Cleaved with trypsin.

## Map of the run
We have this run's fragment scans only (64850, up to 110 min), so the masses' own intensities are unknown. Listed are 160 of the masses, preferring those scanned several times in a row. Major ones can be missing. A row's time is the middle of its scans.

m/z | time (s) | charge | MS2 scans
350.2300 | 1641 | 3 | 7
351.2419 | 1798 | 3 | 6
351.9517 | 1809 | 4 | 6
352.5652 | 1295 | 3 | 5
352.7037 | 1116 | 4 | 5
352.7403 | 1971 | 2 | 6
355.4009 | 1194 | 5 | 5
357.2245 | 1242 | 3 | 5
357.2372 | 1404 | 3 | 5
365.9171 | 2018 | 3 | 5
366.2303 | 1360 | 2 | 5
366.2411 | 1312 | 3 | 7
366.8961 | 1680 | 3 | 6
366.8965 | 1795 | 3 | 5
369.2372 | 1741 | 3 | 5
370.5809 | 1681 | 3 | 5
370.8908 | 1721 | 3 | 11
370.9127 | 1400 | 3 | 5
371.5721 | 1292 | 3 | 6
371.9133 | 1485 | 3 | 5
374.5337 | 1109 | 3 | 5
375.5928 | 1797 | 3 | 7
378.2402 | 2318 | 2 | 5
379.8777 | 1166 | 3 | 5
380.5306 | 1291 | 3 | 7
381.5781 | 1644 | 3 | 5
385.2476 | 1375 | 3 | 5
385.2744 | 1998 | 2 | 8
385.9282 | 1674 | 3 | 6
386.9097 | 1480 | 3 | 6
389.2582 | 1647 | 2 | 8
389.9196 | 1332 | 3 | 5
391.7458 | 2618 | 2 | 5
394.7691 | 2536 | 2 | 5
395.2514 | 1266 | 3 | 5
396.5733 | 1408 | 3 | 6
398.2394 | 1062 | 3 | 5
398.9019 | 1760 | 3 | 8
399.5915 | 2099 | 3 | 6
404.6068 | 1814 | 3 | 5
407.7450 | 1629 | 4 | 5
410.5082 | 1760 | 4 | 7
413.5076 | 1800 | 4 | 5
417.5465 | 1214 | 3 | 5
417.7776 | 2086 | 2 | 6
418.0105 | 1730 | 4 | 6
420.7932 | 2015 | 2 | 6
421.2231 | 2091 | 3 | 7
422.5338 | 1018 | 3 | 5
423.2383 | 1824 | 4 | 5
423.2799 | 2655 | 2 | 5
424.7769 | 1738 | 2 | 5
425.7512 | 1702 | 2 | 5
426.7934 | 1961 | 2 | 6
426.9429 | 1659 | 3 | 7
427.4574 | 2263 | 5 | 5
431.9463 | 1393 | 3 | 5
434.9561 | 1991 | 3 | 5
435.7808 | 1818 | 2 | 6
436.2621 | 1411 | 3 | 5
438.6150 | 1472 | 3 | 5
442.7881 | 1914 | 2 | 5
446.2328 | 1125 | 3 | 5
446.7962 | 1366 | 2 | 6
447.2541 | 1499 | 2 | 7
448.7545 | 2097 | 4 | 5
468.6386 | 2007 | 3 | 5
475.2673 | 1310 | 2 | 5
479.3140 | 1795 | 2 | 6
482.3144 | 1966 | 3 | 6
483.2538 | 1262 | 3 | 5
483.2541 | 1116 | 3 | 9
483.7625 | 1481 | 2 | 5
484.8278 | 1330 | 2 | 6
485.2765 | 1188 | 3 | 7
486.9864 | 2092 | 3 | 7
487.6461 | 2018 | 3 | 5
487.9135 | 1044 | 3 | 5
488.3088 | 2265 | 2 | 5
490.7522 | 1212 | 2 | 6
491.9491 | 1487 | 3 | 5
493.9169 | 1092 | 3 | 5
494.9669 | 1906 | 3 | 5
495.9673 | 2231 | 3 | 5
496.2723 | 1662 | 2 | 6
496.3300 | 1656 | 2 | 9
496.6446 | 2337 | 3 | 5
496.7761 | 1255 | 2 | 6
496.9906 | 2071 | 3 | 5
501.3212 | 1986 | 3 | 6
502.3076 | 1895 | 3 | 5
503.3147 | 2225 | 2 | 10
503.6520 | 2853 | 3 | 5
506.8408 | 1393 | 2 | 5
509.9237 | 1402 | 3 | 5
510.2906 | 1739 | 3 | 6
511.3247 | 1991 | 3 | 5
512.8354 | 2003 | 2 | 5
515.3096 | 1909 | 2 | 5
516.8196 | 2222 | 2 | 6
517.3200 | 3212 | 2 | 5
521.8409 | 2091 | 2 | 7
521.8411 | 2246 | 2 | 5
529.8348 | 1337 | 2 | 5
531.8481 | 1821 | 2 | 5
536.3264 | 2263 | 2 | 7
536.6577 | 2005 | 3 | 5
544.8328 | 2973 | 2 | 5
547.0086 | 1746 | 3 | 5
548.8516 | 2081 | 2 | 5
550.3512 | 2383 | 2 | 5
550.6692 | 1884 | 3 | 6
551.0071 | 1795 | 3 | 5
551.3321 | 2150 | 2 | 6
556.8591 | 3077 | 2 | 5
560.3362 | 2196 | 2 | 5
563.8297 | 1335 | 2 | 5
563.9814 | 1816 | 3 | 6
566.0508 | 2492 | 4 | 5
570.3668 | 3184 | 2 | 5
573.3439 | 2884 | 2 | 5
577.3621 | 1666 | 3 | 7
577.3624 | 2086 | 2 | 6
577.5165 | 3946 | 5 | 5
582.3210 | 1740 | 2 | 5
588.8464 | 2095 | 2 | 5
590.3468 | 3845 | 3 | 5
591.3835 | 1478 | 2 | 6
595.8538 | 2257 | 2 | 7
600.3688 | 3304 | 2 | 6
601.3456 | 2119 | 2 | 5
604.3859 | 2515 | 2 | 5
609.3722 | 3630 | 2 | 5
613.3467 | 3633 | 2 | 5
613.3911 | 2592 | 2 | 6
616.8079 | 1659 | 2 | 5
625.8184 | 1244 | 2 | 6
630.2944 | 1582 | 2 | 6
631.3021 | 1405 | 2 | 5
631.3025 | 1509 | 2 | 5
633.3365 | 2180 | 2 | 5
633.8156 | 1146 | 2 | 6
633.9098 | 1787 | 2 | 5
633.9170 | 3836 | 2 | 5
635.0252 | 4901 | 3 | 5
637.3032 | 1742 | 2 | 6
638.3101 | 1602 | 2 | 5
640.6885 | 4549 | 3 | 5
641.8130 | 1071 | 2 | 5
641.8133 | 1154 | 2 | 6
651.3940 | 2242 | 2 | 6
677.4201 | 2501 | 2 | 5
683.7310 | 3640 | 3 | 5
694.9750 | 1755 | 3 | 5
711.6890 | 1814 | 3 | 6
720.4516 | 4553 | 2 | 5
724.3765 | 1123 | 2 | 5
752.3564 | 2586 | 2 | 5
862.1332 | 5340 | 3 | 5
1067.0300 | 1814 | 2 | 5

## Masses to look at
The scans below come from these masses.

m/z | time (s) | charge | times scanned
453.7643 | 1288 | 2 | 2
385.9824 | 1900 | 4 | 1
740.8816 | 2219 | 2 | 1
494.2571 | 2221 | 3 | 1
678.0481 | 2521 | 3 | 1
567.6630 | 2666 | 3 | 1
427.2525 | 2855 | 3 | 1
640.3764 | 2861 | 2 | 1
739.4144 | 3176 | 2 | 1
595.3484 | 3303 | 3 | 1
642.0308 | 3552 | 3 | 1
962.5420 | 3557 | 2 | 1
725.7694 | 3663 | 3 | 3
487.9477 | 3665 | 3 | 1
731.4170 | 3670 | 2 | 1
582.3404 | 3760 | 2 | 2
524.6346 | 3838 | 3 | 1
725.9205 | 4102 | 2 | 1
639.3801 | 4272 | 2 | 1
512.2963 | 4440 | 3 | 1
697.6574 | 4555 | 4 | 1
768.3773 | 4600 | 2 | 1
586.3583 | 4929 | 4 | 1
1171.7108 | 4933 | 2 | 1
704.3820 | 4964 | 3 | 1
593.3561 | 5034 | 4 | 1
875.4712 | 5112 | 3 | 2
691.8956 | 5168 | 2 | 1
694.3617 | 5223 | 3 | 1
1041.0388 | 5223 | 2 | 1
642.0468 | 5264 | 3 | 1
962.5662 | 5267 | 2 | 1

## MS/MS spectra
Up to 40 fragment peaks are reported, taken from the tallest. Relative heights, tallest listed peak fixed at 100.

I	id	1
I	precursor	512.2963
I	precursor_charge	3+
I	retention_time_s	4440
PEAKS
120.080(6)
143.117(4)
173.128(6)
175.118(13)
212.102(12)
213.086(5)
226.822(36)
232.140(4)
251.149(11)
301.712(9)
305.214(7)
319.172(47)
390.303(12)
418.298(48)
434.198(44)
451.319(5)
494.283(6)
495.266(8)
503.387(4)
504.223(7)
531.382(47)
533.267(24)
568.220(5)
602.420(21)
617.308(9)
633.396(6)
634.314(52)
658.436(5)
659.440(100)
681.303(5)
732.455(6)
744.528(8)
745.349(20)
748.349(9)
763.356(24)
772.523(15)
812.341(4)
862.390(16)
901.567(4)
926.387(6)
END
Call: [TMTpro]-LIAGLETVDSGR
Certainty: 99%
Not ruled out: none in contention
Ions assigned: y1 at 175.118 | y2 at 232.140 | intact tag at 305.214 | y3 at 319.172 | a1 at 390.303 | b1 at 418.298 | y4 at 434.198 | a2 at 503.387 | b2 at 531.382 | y5 at 533.267 | b3 at 602.420 | y6 at 634.314 | b4 at 659.440 | a5 at 744.528 | y7-H2O at 745.349 | y7 at 763.356 | b5 at 772.523 | b6 at 901.567

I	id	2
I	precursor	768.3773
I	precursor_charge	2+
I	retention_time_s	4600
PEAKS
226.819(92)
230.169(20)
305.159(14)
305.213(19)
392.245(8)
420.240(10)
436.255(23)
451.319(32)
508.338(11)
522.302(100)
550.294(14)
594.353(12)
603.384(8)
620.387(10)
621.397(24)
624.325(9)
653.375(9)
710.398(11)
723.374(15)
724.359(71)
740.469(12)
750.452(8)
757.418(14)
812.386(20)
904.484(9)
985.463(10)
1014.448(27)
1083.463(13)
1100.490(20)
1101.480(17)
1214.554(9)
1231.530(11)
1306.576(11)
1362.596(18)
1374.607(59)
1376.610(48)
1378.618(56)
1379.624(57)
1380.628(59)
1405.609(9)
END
Call: [TMTpro]-MNFDSN[Deamidated]SLFR
Certainty: 99%
Not ruled out: none in contention
Ions assigned: y2-NH3 at 305.159 | intact tag at 305.213 | b1 at 436.255 | y4 at 522.302 | b2 at 550.294 | y6 at 724.359 | b4 at 812.386 | b6 at 1014.448 | b7-H2O at 1083.463 | y9 at 1100.490 | b7 at 1101.480 | b8 at 1214.554

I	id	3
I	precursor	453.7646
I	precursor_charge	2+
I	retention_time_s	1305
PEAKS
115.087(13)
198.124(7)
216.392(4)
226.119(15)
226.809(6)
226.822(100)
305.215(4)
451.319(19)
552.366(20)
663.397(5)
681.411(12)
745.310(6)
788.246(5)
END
Call: not identified

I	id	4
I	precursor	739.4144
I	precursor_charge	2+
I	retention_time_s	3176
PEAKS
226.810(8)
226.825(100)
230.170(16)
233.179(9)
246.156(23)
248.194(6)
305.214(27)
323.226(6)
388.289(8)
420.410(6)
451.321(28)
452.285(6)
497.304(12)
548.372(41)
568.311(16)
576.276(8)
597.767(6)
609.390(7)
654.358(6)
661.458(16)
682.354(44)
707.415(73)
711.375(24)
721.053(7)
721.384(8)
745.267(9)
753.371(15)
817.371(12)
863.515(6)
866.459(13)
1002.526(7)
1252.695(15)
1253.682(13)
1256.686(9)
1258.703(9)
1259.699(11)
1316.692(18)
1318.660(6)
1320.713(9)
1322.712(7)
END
Call: [TMTpro]-M[Oxidation]YSDLPK[TMTpro]
Certainty: 98%
Not ruled out: none in contention
Ions assigned: intact tag at 305.214 | y1 at 451.321 | y2 at 548.372 | y3 at 661.458 | precursor-CH4SO^2+ at 707.415 | b4-CH4SO at 753.371 | b4 at 817.371 | y5 at 863.515 | b5-CH4SO at 866.459

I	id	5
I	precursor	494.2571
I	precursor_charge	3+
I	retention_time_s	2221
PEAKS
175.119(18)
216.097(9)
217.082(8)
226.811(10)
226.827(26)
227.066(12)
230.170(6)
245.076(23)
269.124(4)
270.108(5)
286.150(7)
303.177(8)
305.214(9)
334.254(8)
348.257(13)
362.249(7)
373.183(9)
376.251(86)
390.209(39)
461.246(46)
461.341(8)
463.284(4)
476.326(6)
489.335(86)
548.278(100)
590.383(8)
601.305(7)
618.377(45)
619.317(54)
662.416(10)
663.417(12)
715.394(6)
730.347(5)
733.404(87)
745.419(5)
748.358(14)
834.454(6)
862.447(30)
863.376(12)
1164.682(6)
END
Call: [TMTpro]-AIEDEASASQR
Certainty: 99%
Not ruled out: none in contention
Ions assigned: y1 at 175.119 | int. SQ at 216.097 | int. ED-CO at 217.082 | int. ED-H2O at 227.066 | int. ED at 245.076 | y2-NH3 at 286.150 | y2 at 303.177 | intact tag at 305.214 | a1 at 348.257 | y3-NH3 at 373.183 | b1 at 376.251 | y3 at 390.209 | y4 at 461.246 | a2 at 461.341 | b2 at 489.335 | y5 at 548.278 | a3 at 590.383 | y6-H2O at 601.305 | b3 at 618.377 | y6 at 619.317 | b4-H2O at 715.394 | y7-H2O at 730.347 | b4 at 733.404 | y7 at 748.358 | a5 at 834.454 | b5 at 862.447 | y8 at 863.376

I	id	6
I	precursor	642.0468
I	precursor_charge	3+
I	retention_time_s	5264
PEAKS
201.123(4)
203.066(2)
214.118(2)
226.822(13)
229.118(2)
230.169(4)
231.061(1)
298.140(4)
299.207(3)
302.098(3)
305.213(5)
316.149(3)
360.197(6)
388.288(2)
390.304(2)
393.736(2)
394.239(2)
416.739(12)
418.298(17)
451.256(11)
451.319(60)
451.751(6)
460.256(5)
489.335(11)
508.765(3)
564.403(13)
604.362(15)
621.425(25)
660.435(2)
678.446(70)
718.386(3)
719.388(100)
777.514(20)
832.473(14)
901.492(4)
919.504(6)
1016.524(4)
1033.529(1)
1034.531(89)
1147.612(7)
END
Call: [TMTpro]-IADDLSDIVGGIK[TMTpro]
Certainty: 99%
Not ruled out: none in contention
Ions assigned: int. LS at 201.123 | int. SD at 203.066 | int. VGG at 214.118 | int. DL at 229.118 | int. DD at 231.061 | int. DLS-H2O at 298.140 | int. ADD at 302.098 | intact tag at 305.213 | int. DLS at 316.149 | a1 at 390.304 | b1 at 418.298 | y1 at 451.319 | b2 at 489.335 | y2 at 564.403 | b3 at 604.362 | y3 at 621.425 | y4-H2O at 660.435 | y4 at 678.446 | b4 at 719.388 | y5 at 777.514 | b5 at 832.473 | b6-H2O at 901.492 | b6 at 919.504 | b7-H2O at 1016.524 | b7 at 1034.531 | b8 at 1147.612

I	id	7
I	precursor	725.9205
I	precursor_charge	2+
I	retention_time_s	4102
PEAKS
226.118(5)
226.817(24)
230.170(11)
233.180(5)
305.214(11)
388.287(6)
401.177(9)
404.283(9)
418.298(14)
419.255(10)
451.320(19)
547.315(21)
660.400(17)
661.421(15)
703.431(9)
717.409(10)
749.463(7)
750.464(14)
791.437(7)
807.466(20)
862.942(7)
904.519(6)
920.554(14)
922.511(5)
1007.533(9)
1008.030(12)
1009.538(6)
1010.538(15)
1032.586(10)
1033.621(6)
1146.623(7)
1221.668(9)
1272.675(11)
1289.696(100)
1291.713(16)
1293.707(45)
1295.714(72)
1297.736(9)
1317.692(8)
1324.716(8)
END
Call: [TMTpro]-NQIFLINER
Certainty: 99%
Not ruled out: none in contention
Ions assigned: intact tag at 305.214 | y3-NH3 at 401.177 | b1 at 419.255 | b2 at 547.315 | b3 at 660.400 | precursor-NH3^2+ at 717.409 | y6 at 791.437 | b4 at 807.466 | y7 at 904.519 | b5 at 920.554 | y8 at 1032.586 | b6 at 1033.621

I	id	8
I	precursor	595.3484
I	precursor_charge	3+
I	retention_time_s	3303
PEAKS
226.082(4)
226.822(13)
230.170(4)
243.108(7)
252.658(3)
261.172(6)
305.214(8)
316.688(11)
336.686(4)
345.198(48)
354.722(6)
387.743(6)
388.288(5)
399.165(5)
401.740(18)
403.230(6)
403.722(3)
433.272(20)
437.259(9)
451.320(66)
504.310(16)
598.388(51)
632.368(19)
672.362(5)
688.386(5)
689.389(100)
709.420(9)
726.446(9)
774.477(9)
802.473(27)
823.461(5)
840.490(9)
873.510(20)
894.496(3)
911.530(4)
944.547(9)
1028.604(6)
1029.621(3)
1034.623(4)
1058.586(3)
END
Call: [TMTpro]-QAQGLAANQFK[TMTpro]
Certainty: 99%
Not ruled out: none in contention
Ions assigned: int. NQ at 243.108 | intact tag at 305.214 | b1 at 433.272 | y1 at 451.320 | b2 at 504.310 | y2 at 598.388 | b3 at 632.368 | b4-NH3 at 672.362 | b4 at 689.389 | y3-NH3 at 709.420 | y3 at 726.446 | a5 at 774.477 | b5 at 802.473 | y4-NH3 at 823.461 | y4 at 840.490 | b6 at 873.510 | y5-NH3 at 894.496 | y5 at 911.530 | b7 at 944.547 | b8 at 1058.586

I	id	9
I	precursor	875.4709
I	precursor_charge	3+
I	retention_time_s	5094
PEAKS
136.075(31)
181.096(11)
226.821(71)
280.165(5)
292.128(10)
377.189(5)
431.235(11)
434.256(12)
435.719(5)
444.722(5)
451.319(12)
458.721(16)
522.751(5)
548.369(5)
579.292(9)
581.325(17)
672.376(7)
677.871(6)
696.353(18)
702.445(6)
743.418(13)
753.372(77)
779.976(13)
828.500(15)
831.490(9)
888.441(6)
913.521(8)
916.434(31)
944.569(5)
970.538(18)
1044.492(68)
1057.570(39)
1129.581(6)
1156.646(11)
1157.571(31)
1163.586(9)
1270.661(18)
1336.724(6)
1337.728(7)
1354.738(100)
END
Call: [TMTpro]-EFN[Deamidated]GYQIIPTVSGGLAQIQQR
Certainty: 99%
Not ruled out: none in contention
Ions assigned: imm(Y) at 136.075 | int. YQ at 292.128 | y3 at 431.235 | b1 at 434.256 | b2 at 581.325 | y5 at 672.376 | y13^2+ at 677.871 | b3 at 696.353 | y6 at 743.418 | b4 at 753.372 | a5 at 888.441 | y8 at 913.521 | b5 at 916.434 | y9 at 970.538 | b6 at 1044.492 | y10 at 1057.570 | a7 at 1129.581 | y11 at 1156.646 | b7 at 1157.571 | b8 at 1270.661 | y13-H2O at 1336.724 | y13-H2O isotope at 1337.728 | y13 at 1354.738

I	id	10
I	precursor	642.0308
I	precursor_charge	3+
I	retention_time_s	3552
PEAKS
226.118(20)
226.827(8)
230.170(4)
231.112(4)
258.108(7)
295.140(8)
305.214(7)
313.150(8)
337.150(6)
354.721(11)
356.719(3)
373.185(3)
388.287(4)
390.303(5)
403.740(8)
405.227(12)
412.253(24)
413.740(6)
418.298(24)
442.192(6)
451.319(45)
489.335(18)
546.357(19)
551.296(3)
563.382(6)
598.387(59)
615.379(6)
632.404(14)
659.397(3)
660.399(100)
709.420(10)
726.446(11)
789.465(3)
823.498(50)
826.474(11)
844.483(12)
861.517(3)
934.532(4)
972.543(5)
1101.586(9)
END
Call: [TMTpro]-LAGNPSQEPQFK[TMTpro]
Certainty: 99%
Not ruled out: none in contention
Ions assigned: int. PQ at 226.118 | int. QE at 258.108 | int. PSQ-H2O at 295.140 | intact tag at 305.214 | int. PSQ at 313.150 | int. PQF at 373.185 | a1 at 390.303 | y4-NH3^2+ at 403.740 | y4^2+ at 412.253 | b1 at 418.298 | int. PSQE at 442.192 | y1 at 451.319 | b2 at 489.335 | b3 at 546.357 | y2 at 598.387 | a4 at 632.404 | b4 at 660.399 | y3-NH3 at 709.420 | y3 at 726.446 | y4 at 823.498 | b6-H2O at 826.474 | b6 at 844.483 | y5-H2O at 934.532 | b7 at 972.543 | b8 at 1101.586

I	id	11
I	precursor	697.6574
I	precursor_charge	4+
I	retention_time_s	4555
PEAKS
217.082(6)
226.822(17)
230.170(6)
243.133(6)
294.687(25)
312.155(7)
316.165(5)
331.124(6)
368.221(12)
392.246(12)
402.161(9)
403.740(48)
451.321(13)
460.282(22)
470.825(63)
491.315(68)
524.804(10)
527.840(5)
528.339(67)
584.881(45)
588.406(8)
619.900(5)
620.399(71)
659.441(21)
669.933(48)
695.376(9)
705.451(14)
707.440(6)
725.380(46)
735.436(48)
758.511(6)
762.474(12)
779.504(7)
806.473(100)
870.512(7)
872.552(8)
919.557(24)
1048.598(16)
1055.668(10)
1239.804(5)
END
Call: [TMTpro]-SVPFALESENAVALN[Deamidated]GK[TMTpro]K[TMTpro]
Certainty: 99%
Not ruled out: none in contention
Ions assigned: int. ES at 217.082 | int. LE at 243.133 | int. PFA at 316.165 | int. SEN at 331.124 | b1 at 392.246 | int. SENA at 402.161 | y1 at 451.321 | y3^2+ at 470.825 | b2 at 491.315 | y4^2+ at 528.339 | y5^2+ at 584.881 | y6^2+ at 620.399 | y7^2+ at 669.933 | y8^2+ at 705.451 | a4 at 707.440 | b4 at 735.436 | y9^2+ at 762.474 | b5 at 806.473 | y11^2+ at 870.512 | b6 at 919.557 | b7 at 1048.598 | y4 at 1055.668

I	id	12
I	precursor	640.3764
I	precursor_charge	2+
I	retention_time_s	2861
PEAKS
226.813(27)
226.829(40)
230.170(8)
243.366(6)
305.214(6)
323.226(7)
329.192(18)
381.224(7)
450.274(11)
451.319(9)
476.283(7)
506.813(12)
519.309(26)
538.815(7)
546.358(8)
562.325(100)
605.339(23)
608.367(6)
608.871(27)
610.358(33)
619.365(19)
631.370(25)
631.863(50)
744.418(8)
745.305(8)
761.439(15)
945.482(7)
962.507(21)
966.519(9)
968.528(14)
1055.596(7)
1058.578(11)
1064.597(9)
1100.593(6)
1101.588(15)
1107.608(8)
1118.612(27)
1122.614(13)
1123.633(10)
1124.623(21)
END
Call: [TMTpro]-VDYLRPGR
Certainty: 80%
Not ruled out: something else 20%
Ions assigned: intact tag at 305.214 | y3 at 329.192 | y6^2+ at 381.224 | b5^2+ at 476.283 | b2 at 519.309 | precursor-H2O^2+ at 631.370 | precursor-NH3^2+ at 631.863 | y6-NH3 at 744.418 | y6 at 761.439

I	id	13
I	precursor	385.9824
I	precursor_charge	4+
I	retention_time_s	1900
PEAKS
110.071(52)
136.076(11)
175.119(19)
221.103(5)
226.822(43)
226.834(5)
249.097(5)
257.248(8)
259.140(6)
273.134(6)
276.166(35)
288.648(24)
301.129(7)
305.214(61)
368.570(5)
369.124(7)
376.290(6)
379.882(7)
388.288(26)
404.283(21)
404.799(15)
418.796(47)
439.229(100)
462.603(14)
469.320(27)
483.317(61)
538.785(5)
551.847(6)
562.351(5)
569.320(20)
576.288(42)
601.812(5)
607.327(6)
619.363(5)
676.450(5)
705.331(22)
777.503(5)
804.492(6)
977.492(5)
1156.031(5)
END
Call: [TMTpro]-VK[TMTpro]EHYTR
Certainty: 99%
Not ruled out: none in contention
Ions assigned: imm(H) at 110.071 | imm(Y) at 136.076 | y1 at 175.119 | y2-NH3 at 259.140 | int. HY-CO at 273.134 | y2 at 276.166 | y4^2+ at 288.648 | int. HY at 301.129 | intact tag at 305.214 | a1 at 376.290 | y6^3+ at 379.882 | b1 at 404.283 | b2^2+ at 418.796 | y3 at 439.229 | b3^2+ at 483.317 | b4^2+ at 551.847 | int. K[TMTpro]E at 562.351 | y6^2+ at 569.320 | y4 at 576.288 | y5 at 705.331

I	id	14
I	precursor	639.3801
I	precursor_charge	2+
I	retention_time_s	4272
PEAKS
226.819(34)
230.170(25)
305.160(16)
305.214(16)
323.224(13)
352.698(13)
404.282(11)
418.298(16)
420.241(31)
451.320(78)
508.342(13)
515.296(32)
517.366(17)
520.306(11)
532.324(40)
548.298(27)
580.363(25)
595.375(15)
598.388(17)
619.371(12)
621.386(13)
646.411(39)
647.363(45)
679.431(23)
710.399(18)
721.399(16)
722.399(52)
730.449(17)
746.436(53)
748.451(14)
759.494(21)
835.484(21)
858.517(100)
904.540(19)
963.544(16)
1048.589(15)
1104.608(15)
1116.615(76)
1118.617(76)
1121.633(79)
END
Call: [TMTpro]-DQVVPLFR
Certainty: 98%
Not ruled out: none in contention
Ions assigned: y2-NH3 at 305.160 | intact tag at 305.214 | b1 at 420.241 | y4-NH3 at 515.296 | a2 at 520.306 | y4 at 532.324 | b2 at 548.298 | a3 at 619.371 | b3 at 647.363 | b4 at 746.436 | y7 at 858.517
Another precursor seems to contribute: [TMTpro]-TTASGLQYIVEK[TMTpro] [z=3] - y1 at 451.320 | y2 at 580.363 | y3 at 679.431 | b5 at 722.399 | b6 at 835.484 | b7 at 963.544

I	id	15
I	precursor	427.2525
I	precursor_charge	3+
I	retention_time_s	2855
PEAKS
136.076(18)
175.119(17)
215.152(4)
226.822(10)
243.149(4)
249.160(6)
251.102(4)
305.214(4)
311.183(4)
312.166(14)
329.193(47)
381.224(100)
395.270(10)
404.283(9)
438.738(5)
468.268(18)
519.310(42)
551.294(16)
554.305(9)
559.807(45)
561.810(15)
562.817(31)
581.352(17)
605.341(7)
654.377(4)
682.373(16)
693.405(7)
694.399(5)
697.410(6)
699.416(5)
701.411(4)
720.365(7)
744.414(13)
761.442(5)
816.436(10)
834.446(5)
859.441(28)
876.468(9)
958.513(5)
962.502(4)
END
Call: [TMTpro]-VDYLRPGR
Certainty: 99%
Not ruled out: none in contention
Ions assigned: imm(Y) at 136.076 | y1 at 175.119 | y4^2+ at 243.149 | intact tag at 305.214 | y3-H2O at 311.183 | y3-NH3 at 312.166 | y3 at 329.193 | y6^2+ at 381.224 | b1 at 404.283 | y7^2+ at 438.738 | y4-NH3 at 468.268 | b2 at 519.310 | y5-NH3 at 581.352 | a3 at 654.377 | b3 at 682.373 | y6-NH3 at 744.414 | y6 at 761.442 | y7-NH3 at 859.441 | y7 at 876.468

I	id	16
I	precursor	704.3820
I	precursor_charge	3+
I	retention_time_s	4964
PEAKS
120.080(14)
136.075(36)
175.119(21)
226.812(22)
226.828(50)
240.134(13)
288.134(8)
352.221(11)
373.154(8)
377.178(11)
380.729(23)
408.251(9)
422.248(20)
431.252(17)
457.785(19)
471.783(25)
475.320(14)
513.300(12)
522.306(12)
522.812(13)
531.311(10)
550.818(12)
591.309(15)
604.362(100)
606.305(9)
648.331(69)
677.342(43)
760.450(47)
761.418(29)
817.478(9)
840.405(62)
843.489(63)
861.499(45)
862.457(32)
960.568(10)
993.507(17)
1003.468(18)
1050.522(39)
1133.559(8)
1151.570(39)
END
Call: [TMTpro]-GLEVGTVTGMTLGTLSDR
Certainty: 99%
Not ruled out: none in contention
Ions assigned: y1 at 175.119 | y3 at 377.178 | b2 at 475.320 | y5 at 591.309 | b3 at 604.362 | y6 at 648.331 | b5 at 760.450 | y7 at 761.418 | b6-H2O at 843.489 | b6 at 861.499 | y8 at 862.457 | b7 at 960.568 | y9 at 993.507 | y10 at 1050.522 | y11-H2O at 1133.559 | y11 at 1151.570

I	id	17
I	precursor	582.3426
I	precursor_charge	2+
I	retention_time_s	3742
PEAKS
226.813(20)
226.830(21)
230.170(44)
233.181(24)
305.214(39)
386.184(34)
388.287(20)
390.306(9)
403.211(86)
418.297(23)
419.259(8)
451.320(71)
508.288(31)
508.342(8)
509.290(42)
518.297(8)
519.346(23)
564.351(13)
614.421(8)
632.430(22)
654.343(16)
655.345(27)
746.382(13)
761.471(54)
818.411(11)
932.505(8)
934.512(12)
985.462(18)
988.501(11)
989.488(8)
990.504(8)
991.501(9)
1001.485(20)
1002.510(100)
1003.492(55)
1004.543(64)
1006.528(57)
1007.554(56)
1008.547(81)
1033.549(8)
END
Call: [TMTpro]-LTIEPMR
Certainty: 95%
Not ruled out: none in contention
Ions assigned: intact tag at 305.214 | y3-NH3 at 386.184 | a1 at 390.306 | y3 at 403.211 | b1 at 418.297 | b2 at 519.346 | b3-H2O at 614.421 | b3 at 632.430 | y6 at 746.382 | b4 at 761.471

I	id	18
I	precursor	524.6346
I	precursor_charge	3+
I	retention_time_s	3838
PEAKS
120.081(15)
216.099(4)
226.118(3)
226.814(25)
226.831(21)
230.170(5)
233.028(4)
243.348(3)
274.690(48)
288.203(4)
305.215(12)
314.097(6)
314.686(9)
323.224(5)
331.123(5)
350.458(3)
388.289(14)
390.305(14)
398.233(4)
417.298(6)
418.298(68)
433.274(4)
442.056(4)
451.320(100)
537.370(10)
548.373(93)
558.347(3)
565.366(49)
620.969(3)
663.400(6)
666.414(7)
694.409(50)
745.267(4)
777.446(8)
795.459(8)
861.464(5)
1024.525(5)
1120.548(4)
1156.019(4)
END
Call: [TMTpro]-LFETNDPK[TMTpro]
Certainty: 99%
Not ruled out: none in contention
Ions assigned: imm(F) at 120.081 | int. TN at 216.099 | y2^2+ at 274.690 | intact tag at 305.215 | int. TND at 331.123 | a1 at 390.305 | b1 at 418.298 | y1 at 451.320 | a2 at 537.370 | y2 at 548.373 | b2 at 565.366 | y3 at 663.400 | a3 at 666.414 | b3 at 694.409 | y4 at 777.446 | b4 at 795.459 | y5-NH3 at 861.464 | b6 at 1024.525

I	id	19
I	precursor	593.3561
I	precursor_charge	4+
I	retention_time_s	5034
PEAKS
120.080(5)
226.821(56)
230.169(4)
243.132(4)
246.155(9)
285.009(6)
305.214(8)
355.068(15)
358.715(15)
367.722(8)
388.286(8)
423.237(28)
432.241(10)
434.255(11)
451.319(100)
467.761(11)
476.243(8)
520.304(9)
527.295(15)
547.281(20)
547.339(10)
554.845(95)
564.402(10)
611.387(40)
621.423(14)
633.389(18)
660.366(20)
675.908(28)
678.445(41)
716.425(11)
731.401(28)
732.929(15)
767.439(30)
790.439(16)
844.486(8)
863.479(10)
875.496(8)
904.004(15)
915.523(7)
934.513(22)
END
Call: [TMTpro]-ELEK[TMTpro]LENS[Formyl]LGGIK[TMTpro]
Certainty: 90%
Not ruled out: none in contention
Ions assigned: int. LE at 243.132 | intact tag at 305.214 | b1 at 434.255 | y1 at 451.319 | b2 at 547.339 | b4^2+ at 554.845 | y2 at 564.402 | b5^2+ at 611.387 | y3 at 621.423 | b6^2+ at 675.908 | y4 at 678.445 | b7^2+ at 732.929 | b8^2+ at 790.439 | b10^2+ at 875.496 | b11^2+ at 904.004

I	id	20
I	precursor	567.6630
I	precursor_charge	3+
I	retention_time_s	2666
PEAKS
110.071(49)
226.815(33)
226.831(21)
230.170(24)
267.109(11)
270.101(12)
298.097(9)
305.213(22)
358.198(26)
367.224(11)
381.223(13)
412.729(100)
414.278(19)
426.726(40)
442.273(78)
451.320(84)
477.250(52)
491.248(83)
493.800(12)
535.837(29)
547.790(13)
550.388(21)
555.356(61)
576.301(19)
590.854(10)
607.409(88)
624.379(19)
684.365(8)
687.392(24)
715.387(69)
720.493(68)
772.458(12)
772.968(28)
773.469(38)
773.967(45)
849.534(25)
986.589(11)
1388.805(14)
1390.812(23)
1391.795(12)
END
Call: [TMTpro]-HIC[Carbamidomethyl]HELGVK[TMTpro]
Certainty: 99%
Not ruled out: none in contention
Ions assigned: imm(H) at 110.071 | int. HE at 267.109 | int. C[Carbamidomethyl]H-CO at 270.101 | int. C[Carbamidomethyl]H at 298.097 | intact tag at 305.213 | b3^2+ at 358.198 | a1 at 414.278 | b4^2+ at 426.726 | b1 at 442.273 | y1 at 451.320 | b5^2+ at 491.248 | y6^2+ at 493.800 | b6^2+ at 547.790 | y2 at 550.388 | b2 at 555.356 | b7^2+ at 576.301 | y3 at 607.409 | a3 at 687.392 | b3 at 715.387 | y4 at 720.493 | y5 at 849.534 | y6 at 986.589

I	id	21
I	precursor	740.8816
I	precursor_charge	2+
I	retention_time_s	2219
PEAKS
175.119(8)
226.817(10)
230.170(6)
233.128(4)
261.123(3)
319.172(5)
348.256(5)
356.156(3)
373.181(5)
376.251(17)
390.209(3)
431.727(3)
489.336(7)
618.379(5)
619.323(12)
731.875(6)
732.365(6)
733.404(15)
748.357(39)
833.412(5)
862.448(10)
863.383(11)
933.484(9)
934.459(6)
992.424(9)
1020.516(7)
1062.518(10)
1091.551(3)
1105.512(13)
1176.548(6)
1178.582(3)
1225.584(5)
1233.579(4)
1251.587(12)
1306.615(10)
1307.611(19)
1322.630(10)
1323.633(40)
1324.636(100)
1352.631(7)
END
The same neutral mass as scan 5, in a different charge state and at about the same time. Recurring here: that scan's b2, b3, b4, b5, y1, y3, y7 and y8.
Call: [TMTpro]-AIEDEASASQR
Certainty: 99%
Not ruled out: none in contention
Ions assigned: y1 at 175.119 | a1 at 348.256 | y3-NH3 at 373.181 | b1 at 376.251 | y3 at 390.209 | b2 at 489.336 | b3 at 618.379 | precursor-H2O^2+ at 731.875 | precursor-NH3^2+ at 732.365 | b4 at 733.404 | y7 at 748.357 | b5 at 862.448 | y8 at 863.383 | b6 at 933.484 | y9 at 992.424 | b7 at 1020.516 | b8 at 1091.551 | y10 at 1105.512 | b9 at 1178.582

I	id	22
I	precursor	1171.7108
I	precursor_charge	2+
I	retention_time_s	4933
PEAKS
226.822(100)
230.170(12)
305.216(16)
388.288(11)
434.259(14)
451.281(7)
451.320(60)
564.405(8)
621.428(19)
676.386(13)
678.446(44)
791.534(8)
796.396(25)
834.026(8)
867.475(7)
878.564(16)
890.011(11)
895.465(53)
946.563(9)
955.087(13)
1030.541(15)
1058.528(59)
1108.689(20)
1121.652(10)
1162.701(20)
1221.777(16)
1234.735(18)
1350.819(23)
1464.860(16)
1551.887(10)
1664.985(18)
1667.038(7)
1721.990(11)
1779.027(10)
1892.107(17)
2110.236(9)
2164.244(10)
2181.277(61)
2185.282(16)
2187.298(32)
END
Compared with scan 19, the neutral mass is about 27.99 Da lighter. The peaks in common include that scan's b1, y1, y2, y3 and y4. Shifted by that mass, divided by the ion's charge: scan 19's b11^2+ to 890.011.
Call: [TMTpro]-ELEK[TMTpro]LENSLGGIK[TMTpro]
Certainty: 99%
Not ruled out: none in contention
Ions assigned: intact tag at 305.216 | b1 at 434.259 | y1 at 451.320 | y2 at 564.405 | y3 at 621.428 | b3 at 676.386 | y4 at 678.446 | y5 at 791.534 | y10^2+ at 834.026 | y6 at 878.564 | b11^2+ at 890.011 | b12^2+ at 946.563 | y12^2+ at 955.087 | b4 at 1108.689 | y8 at 1121.652 | precursor-H2O^2+ at 1162.701 | b5 at 1221.777 | y9 at 1234.735 | b6 at 1350.819 | b7 at 1464.860 | b8 at 1551.887 | b9 at 1664.985 | y10 at 1667.038 | b10 at 1721.990 | b11 at 1779.027 | b12 at 1892.107

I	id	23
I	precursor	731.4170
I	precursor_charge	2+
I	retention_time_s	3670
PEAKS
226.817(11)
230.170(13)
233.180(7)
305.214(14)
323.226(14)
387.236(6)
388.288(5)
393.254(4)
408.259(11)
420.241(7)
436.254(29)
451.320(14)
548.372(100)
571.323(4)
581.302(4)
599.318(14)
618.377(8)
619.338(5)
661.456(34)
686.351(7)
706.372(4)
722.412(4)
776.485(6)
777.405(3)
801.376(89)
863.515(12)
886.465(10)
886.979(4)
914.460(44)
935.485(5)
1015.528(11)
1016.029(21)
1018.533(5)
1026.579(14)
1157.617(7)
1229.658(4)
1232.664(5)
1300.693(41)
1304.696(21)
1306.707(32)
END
Relative to scan 4, this peptide measures about 15.99 Da lighter. The peaks in common include scan 4's y1, y2, y3 and y5. Moved by the same mass: that scan's b4 to 801.376.
Call: [TMTpro]-MYSDLPK[TMTpro]
Certainty: 99%
Not ruled out: none in contention
Ions assigned: intact tag at 305.214 | a1 at 408.259 | b1 at 436.254 | y1 at 451.320 | y2 at 548.372 | a2 at 571.323 | b2-H2O at 581.302 | b2 at 599.318 | y3 at 661.456 | b3 at 686.351 | precursor-H2O^2+ at 722.412 | y4 at 776.485 | b4 at 801.376 | y5 at 863.515 | a5 at 886.465 | b5 at 914.460 | y6 at 1026.579

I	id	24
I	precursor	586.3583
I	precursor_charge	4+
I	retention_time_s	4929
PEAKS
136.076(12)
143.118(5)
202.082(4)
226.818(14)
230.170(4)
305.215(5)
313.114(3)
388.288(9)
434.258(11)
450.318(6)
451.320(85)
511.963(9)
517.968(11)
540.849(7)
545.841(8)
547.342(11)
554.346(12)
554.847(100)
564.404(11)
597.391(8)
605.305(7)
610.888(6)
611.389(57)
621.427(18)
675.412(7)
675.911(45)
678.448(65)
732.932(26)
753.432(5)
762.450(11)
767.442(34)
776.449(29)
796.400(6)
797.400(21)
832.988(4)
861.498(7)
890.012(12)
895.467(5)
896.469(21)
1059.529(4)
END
Same neutral mass as scan 22, in a different charge state and at about the same time. The peaks in common include that scan's b1, b11^2+, y1, y2, y3 and y4.
Call: [TMTpro]-ELEK[TMTpro]LENSLGGIK[TMTpro]
Certainty: 99%
Not ruled out: none in contention
Ions assigned: int. NS at 202.082 | intact tag at 305.215 | b1 at 434.258 | y1 at 451.320 | b4-H2O^2+ at 545.841 | b2 at 547.342 | b4^2+ at 554.847 | y2 at 564.404 | b5^2+ at 611.389 | y3 at 621.427 | b6^2+ at 675.911 | y4 at 678.448 | b7^2+ at 732.932 | b8-H2O^2+ at 767.442 | b8^2+ at 776.449 | b9^2+ at 832.988 | b10^2+ at 861.498 | b11^2+ at 890.012

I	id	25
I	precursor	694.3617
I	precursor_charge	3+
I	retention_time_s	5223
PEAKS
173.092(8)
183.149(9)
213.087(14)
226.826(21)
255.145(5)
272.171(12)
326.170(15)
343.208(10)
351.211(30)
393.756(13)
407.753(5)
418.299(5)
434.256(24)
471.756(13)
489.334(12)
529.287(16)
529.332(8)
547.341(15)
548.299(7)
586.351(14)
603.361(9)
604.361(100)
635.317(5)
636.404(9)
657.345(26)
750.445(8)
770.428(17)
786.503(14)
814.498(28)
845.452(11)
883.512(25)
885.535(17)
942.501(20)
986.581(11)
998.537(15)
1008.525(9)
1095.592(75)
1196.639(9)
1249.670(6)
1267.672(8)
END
Call: [TMTpro]-LAFNQ[Deamidated]EMPPLMSIER
Certainty: 85%
Not ruled out: something else 15%
Ions assigned: b1 at 418.299 | y8^2+ at 471.756 | b2 at 489.334 | y5 at 635.317 | b3 at 636.404 | b4 at 750.445 | y7 at 845.452 | y8 at 942.501 | b6 at 1008.525

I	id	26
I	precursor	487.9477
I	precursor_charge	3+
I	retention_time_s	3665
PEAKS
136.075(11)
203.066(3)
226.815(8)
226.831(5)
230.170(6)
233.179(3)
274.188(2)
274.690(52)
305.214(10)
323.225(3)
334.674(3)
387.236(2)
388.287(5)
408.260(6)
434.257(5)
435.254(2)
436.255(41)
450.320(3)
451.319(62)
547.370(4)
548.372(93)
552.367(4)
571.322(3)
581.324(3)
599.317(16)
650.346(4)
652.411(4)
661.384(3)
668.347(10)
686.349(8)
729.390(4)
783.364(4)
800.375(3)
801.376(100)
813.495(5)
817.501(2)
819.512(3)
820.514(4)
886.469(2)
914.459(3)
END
Same neutral mass as scan 23, at another charge and at about the same time. Recurring here: scan 23's b1, b2, b3, b4, b5, y1 and y2.
Call: [TMTpro]-MYSDLPK[TMTpro]
Certainty: 99%
Not ruled out: none in contention
Ions assigned: imm(Y) at 136.075 | int. SD at 203.066 | y2^2+ at 274.690 | intact tag at 305.214 | a1 at 408.260 | b1 at 436.255 | y1 at 451.319 | y2 at 548.372 | a2 at 571.322 | b2 at 599.317 | b3 at 686.349 | b4-H2O at 783.364 | b4 at 801.376 | a5 at 886.469 | b5 at 914.459

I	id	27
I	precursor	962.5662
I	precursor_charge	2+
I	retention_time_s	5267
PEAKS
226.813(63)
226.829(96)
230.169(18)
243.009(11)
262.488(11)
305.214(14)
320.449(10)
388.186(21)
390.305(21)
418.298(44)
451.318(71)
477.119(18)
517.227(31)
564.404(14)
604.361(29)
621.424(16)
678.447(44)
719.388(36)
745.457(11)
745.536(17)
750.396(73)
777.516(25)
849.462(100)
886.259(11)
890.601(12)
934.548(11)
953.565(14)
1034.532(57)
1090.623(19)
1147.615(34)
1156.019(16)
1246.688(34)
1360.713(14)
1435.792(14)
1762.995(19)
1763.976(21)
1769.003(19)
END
Same neutral mass as scan 6, in a different charge state and at about the same time. The peaks in common include that scan's b4, b7, b8, y1, y2, y3, y4 and y5.
Call: [TMTpro]-IADDLSDIVGGIK[TMTpro]
Certainty: 99%
Not ruled out: none in contention
Ions assigned: intact tag at 305.214 | a1 at 390.305 | b1 at 418.298 | y1 at 451.318 | y2 at 564.404 | b3 at 604.361 | y3 at 621.424 | y4 at 678.447 | b4 at 719.388 | y5 at 777.516 | y6 at 890.601 | precursor-H2O^2+ at 953.565 | b7 at 1034.532 | b8 at 1147.615 | b9 at 1246.688 | y11 at 1435.792

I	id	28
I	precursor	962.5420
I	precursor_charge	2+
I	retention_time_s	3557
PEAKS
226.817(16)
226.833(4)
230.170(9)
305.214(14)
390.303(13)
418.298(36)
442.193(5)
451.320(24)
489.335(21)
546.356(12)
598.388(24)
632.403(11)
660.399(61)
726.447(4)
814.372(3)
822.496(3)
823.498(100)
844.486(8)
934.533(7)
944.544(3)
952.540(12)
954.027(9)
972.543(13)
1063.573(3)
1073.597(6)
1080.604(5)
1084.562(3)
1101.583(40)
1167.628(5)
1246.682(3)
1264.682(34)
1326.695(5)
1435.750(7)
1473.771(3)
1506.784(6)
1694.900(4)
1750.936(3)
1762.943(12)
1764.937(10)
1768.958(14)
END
Same neutral mass as scan 10, in a different charge state and at about the same time. The peaks in common include that scan's b4, b6, b7, b8, y1, y2, y3 and y4.
Call: [TMTpro]-LAGNPSQEPQFK[TMTpro]
Certainty: 99%
Not ruled out: none in contention
Ions assigned: intact tag at 305.214 | a1 at 390.303 | b1 at 418.298 | int. PSQE at 442.193 | y1 at 451.320 | b2 at 489.335 | b3 at 546.356 | y2 at 598.388 | a4 at 632.403 | b4 at 660.399 | y3 at 726.447 | y4 at 823.498 | b6 at 844.486 | y5-H2O at 934.533 | a7 at 944.544 | y5 at 952.540 | precursor-NH3^2+ at 954.027 | b7 at 972.543 | y6-NH3 at 1063.573 | a8 at 1073.597 | y6 at 1080.604 | b8-NH3 at 1084.562 | b8 at 1101.583 | y7 at 1167.628 | y8-H2O at 1246.682 | y8 at 1264.682 | b10 at 1326.695 | y10 at 1435.750 | b11 at 1473.771 | y11 at 1506.784

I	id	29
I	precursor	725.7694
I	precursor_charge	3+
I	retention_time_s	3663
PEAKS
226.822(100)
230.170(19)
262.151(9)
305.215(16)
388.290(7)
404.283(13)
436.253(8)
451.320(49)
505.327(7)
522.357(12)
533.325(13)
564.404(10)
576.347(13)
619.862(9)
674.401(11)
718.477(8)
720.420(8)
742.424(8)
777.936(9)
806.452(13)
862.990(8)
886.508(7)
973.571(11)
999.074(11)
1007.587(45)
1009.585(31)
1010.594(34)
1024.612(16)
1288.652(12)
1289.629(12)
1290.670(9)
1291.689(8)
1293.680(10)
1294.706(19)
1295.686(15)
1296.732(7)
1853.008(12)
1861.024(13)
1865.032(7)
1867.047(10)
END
Call: [TMTpro]-VEK[TMTpro]ADGFQQLK[TMTpro]
Certainty: 99%
Not ruled out: none in contention
Ions assigned: intact tag at 305.215 | b1 at 404.283 | y1 at 451.320 | a2 at 505.327 | b2 at 533.325 | y2 at 564.404 | b5^2+ at 576.347 | b8^2+ at 742.424 | b9^2+ at 806.452 | b10^2+ at 862.990 | y10^2+ at 886.508 | y6-NH3 at 1007.587 | y6 at 1024.612

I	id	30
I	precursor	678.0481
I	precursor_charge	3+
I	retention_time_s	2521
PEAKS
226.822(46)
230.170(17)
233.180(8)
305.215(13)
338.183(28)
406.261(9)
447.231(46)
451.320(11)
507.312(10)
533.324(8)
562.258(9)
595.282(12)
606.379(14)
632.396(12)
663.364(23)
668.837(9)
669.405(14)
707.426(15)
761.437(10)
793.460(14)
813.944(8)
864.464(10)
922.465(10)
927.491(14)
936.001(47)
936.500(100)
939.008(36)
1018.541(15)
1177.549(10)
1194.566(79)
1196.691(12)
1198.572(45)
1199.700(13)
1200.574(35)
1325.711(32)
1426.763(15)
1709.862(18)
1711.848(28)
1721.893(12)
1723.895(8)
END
Call: [TMTpro]-TTVTPAYK[TMTpro]DNGTR
Certainty: 99%
Not ruled out: none in contention
Ions assigned: intact tag at 305.215 | b1 at 406.261 | y4 at 447.231 | b2 at 507.312 | y5 at 562.258 | b3 at 606.379 | y9^2+ at 663.364 | b4 at 707.426 | b9^2+ at 793.460 | y12^2+ at 813.944 | y9 at 1325.711 | y10 at 1426.763

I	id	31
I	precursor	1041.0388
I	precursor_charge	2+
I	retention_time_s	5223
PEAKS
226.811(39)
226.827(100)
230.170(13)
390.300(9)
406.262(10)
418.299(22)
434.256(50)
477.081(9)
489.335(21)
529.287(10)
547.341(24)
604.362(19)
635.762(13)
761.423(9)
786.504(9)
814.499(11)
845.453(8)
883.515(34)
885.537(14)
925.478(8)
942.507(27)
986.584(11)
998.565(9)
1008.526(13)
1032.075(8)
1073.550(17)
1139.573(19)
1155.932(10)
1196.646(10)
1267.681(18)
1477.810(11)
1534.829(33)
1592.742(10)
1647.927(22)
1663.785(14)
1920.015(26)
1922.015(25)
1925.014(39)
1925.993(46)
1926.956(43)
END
Call: [TMTpro]-LAFNQ[Deamidated]EMPPLMSIER
Certainty: 40%
Not ruled out: [TMTpro]-LAFN[Deamidated]QEMPPLMSIER 35%; something else 25%
These differ only in where the modification sits.
Ions assigned, assuming the first: a1 at 390.300 | b1 at 418.299 | b2 at 489.335 | y7 at 845.453 | y8-NH3 at 925.478 | y8 at 942.507 | b6 at 1008.526 | y9 at 1073.550 | b7 at 1139.573 | y13 at 1592.742 | y14 at 1663.785

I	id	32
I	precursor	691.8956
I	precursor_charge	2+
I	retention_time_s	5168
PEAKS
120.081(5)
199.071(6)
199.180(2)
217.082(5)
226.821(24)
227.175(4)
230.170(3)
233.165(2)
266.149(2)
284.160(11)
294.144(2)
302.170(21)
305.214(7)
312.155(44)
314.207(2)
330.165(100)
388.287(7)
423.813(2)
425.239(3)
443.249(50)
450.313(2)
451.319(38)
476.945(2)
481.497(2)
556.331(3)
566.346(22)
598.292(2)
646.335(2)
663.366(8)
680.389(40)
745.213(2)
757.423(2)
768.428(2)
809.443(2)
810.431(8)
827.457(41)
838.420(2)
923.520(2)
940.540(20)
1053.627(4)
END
Call: [Acetyl]-SSLLLFNDK[TMTpro]
Certainty: 99%
Not ruled out: none in contention
Ions assigned: imm(F) at 120.081 | b2-H2O at 199.071 | int. LL-CO at 199.180 | b2 at 217.082 | int. LL at 227.175 | a3 at 302.170 | intact tag at 305.214 | b3-H2O at 312.155 | int. SLL at 314.207 | b3 at 330.165 | b4-H2O at 425.239 | b4 at 443.249 | y1 at 451.319 | b5 at 556.331 | y2 at 566.346 | y3-NH3 at 663.366 | y3 at 680.389 | y4-H2O at 809.443 | y4-NH3 at 810.431 | y4 at 827.457 | y5-NH3 at 923.520 | y5 at 940.540 | y6 at 1053.627

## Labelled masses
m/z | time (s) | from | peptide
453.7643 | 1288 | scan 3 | unassigned
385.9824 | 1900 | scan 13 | [TMTpro]-VK[TMTpro]EHYTR
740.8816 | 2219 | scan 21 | [TMTpro]-AIEDEASASQR
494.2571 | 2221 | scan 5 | [TMTpro]-AIEDEASASQR
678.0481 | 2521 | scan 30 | [TMTpro]-TTVTPAYK[TMTpro]DNGTR
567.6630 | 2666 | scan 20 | [TMTpro]-HIC[Carbamidomethyl]HELGVK[TMTpro]
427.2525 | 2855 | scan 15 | [TMTpro]-VDYLRPGR
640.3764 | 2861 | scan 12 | [TMTpro]-VDYLRPGR (uncertain)
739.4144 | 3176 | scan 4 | [TMTpro]-M[Oxidation]YSDLPK[TMTpro]
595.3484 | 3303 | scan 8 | [TMTpro]-QAQGLAANQFK[TMTpro]
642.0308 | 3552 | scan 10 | [TMTpro]-LAGNPSQEPQFK[TMTpro]
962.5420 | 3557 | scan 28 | [TMTpro]-LAGNPSQEPQFK[TMTpro]
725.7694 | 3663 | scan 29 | [TMTpro]-VEK[TMTpro]ADGFQQLK[TMTpro]
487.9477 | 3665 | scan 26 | [TMTpro]-MYSDLPK[TMTpro]
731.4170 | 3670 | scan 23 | [TMTpro]-MYSDLPK[TMTpro]
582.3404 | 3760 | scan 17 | [TMTpro]-LTIEPMR
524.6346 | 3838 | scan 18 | [TMTpro]-LFETNDPK[TMTpro]
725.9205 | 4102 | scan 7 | [TMTpro]-NQIFLINER
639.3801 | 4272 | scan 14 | [TMTpro]-DQVVPLFR
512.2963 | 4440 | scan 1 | [TMTpro]-LIAGLETVDSGR
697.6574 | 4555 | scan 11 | [TMTpro]-SVPFALESENAVALN[Deamidated]GK[TMTpro]K[TMTpro]
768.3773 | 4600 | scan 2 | [TMTpro]-MNFDSN[Deamidated]SLFR
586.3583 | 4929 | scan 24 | [TMTpro]-ELEK[TMTpro]LENSLGGIK[TMTpro]
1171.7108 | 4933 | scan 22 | [TMTpro]-ELEK[TMTpro]LENSLGGIK[TMTpro]
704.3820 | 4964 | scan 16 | [TMTpro]-GLEVGTVTGMTLGTLSDR
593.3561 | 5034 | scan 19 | [TMTpro]-ELEK[TMTpro]LENS[Formyl]LGGIK[TMTpro]
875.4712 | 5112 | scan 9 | [TMTpro]-EFN[Deamidated]GYQIIPTVSGGLAQIQQR
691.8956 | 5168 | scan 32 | [Acetyl]-SSLLLFNDK[TMTpro]
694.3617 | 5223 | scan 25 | [TMTpro]-LAFNQ[Deamidated]EMPPLMSIER
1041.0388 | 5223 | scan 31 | [TMTpro]-LAFNQ[Deamidated]EMPPLMSIER (only a guess)
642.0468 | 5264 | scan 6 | [TMTpro]-IADDLSDIVGGIK[TMTpro]
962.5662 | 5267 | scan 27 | [TMTpro]-IADDLSDIVGGIK[TMTpro]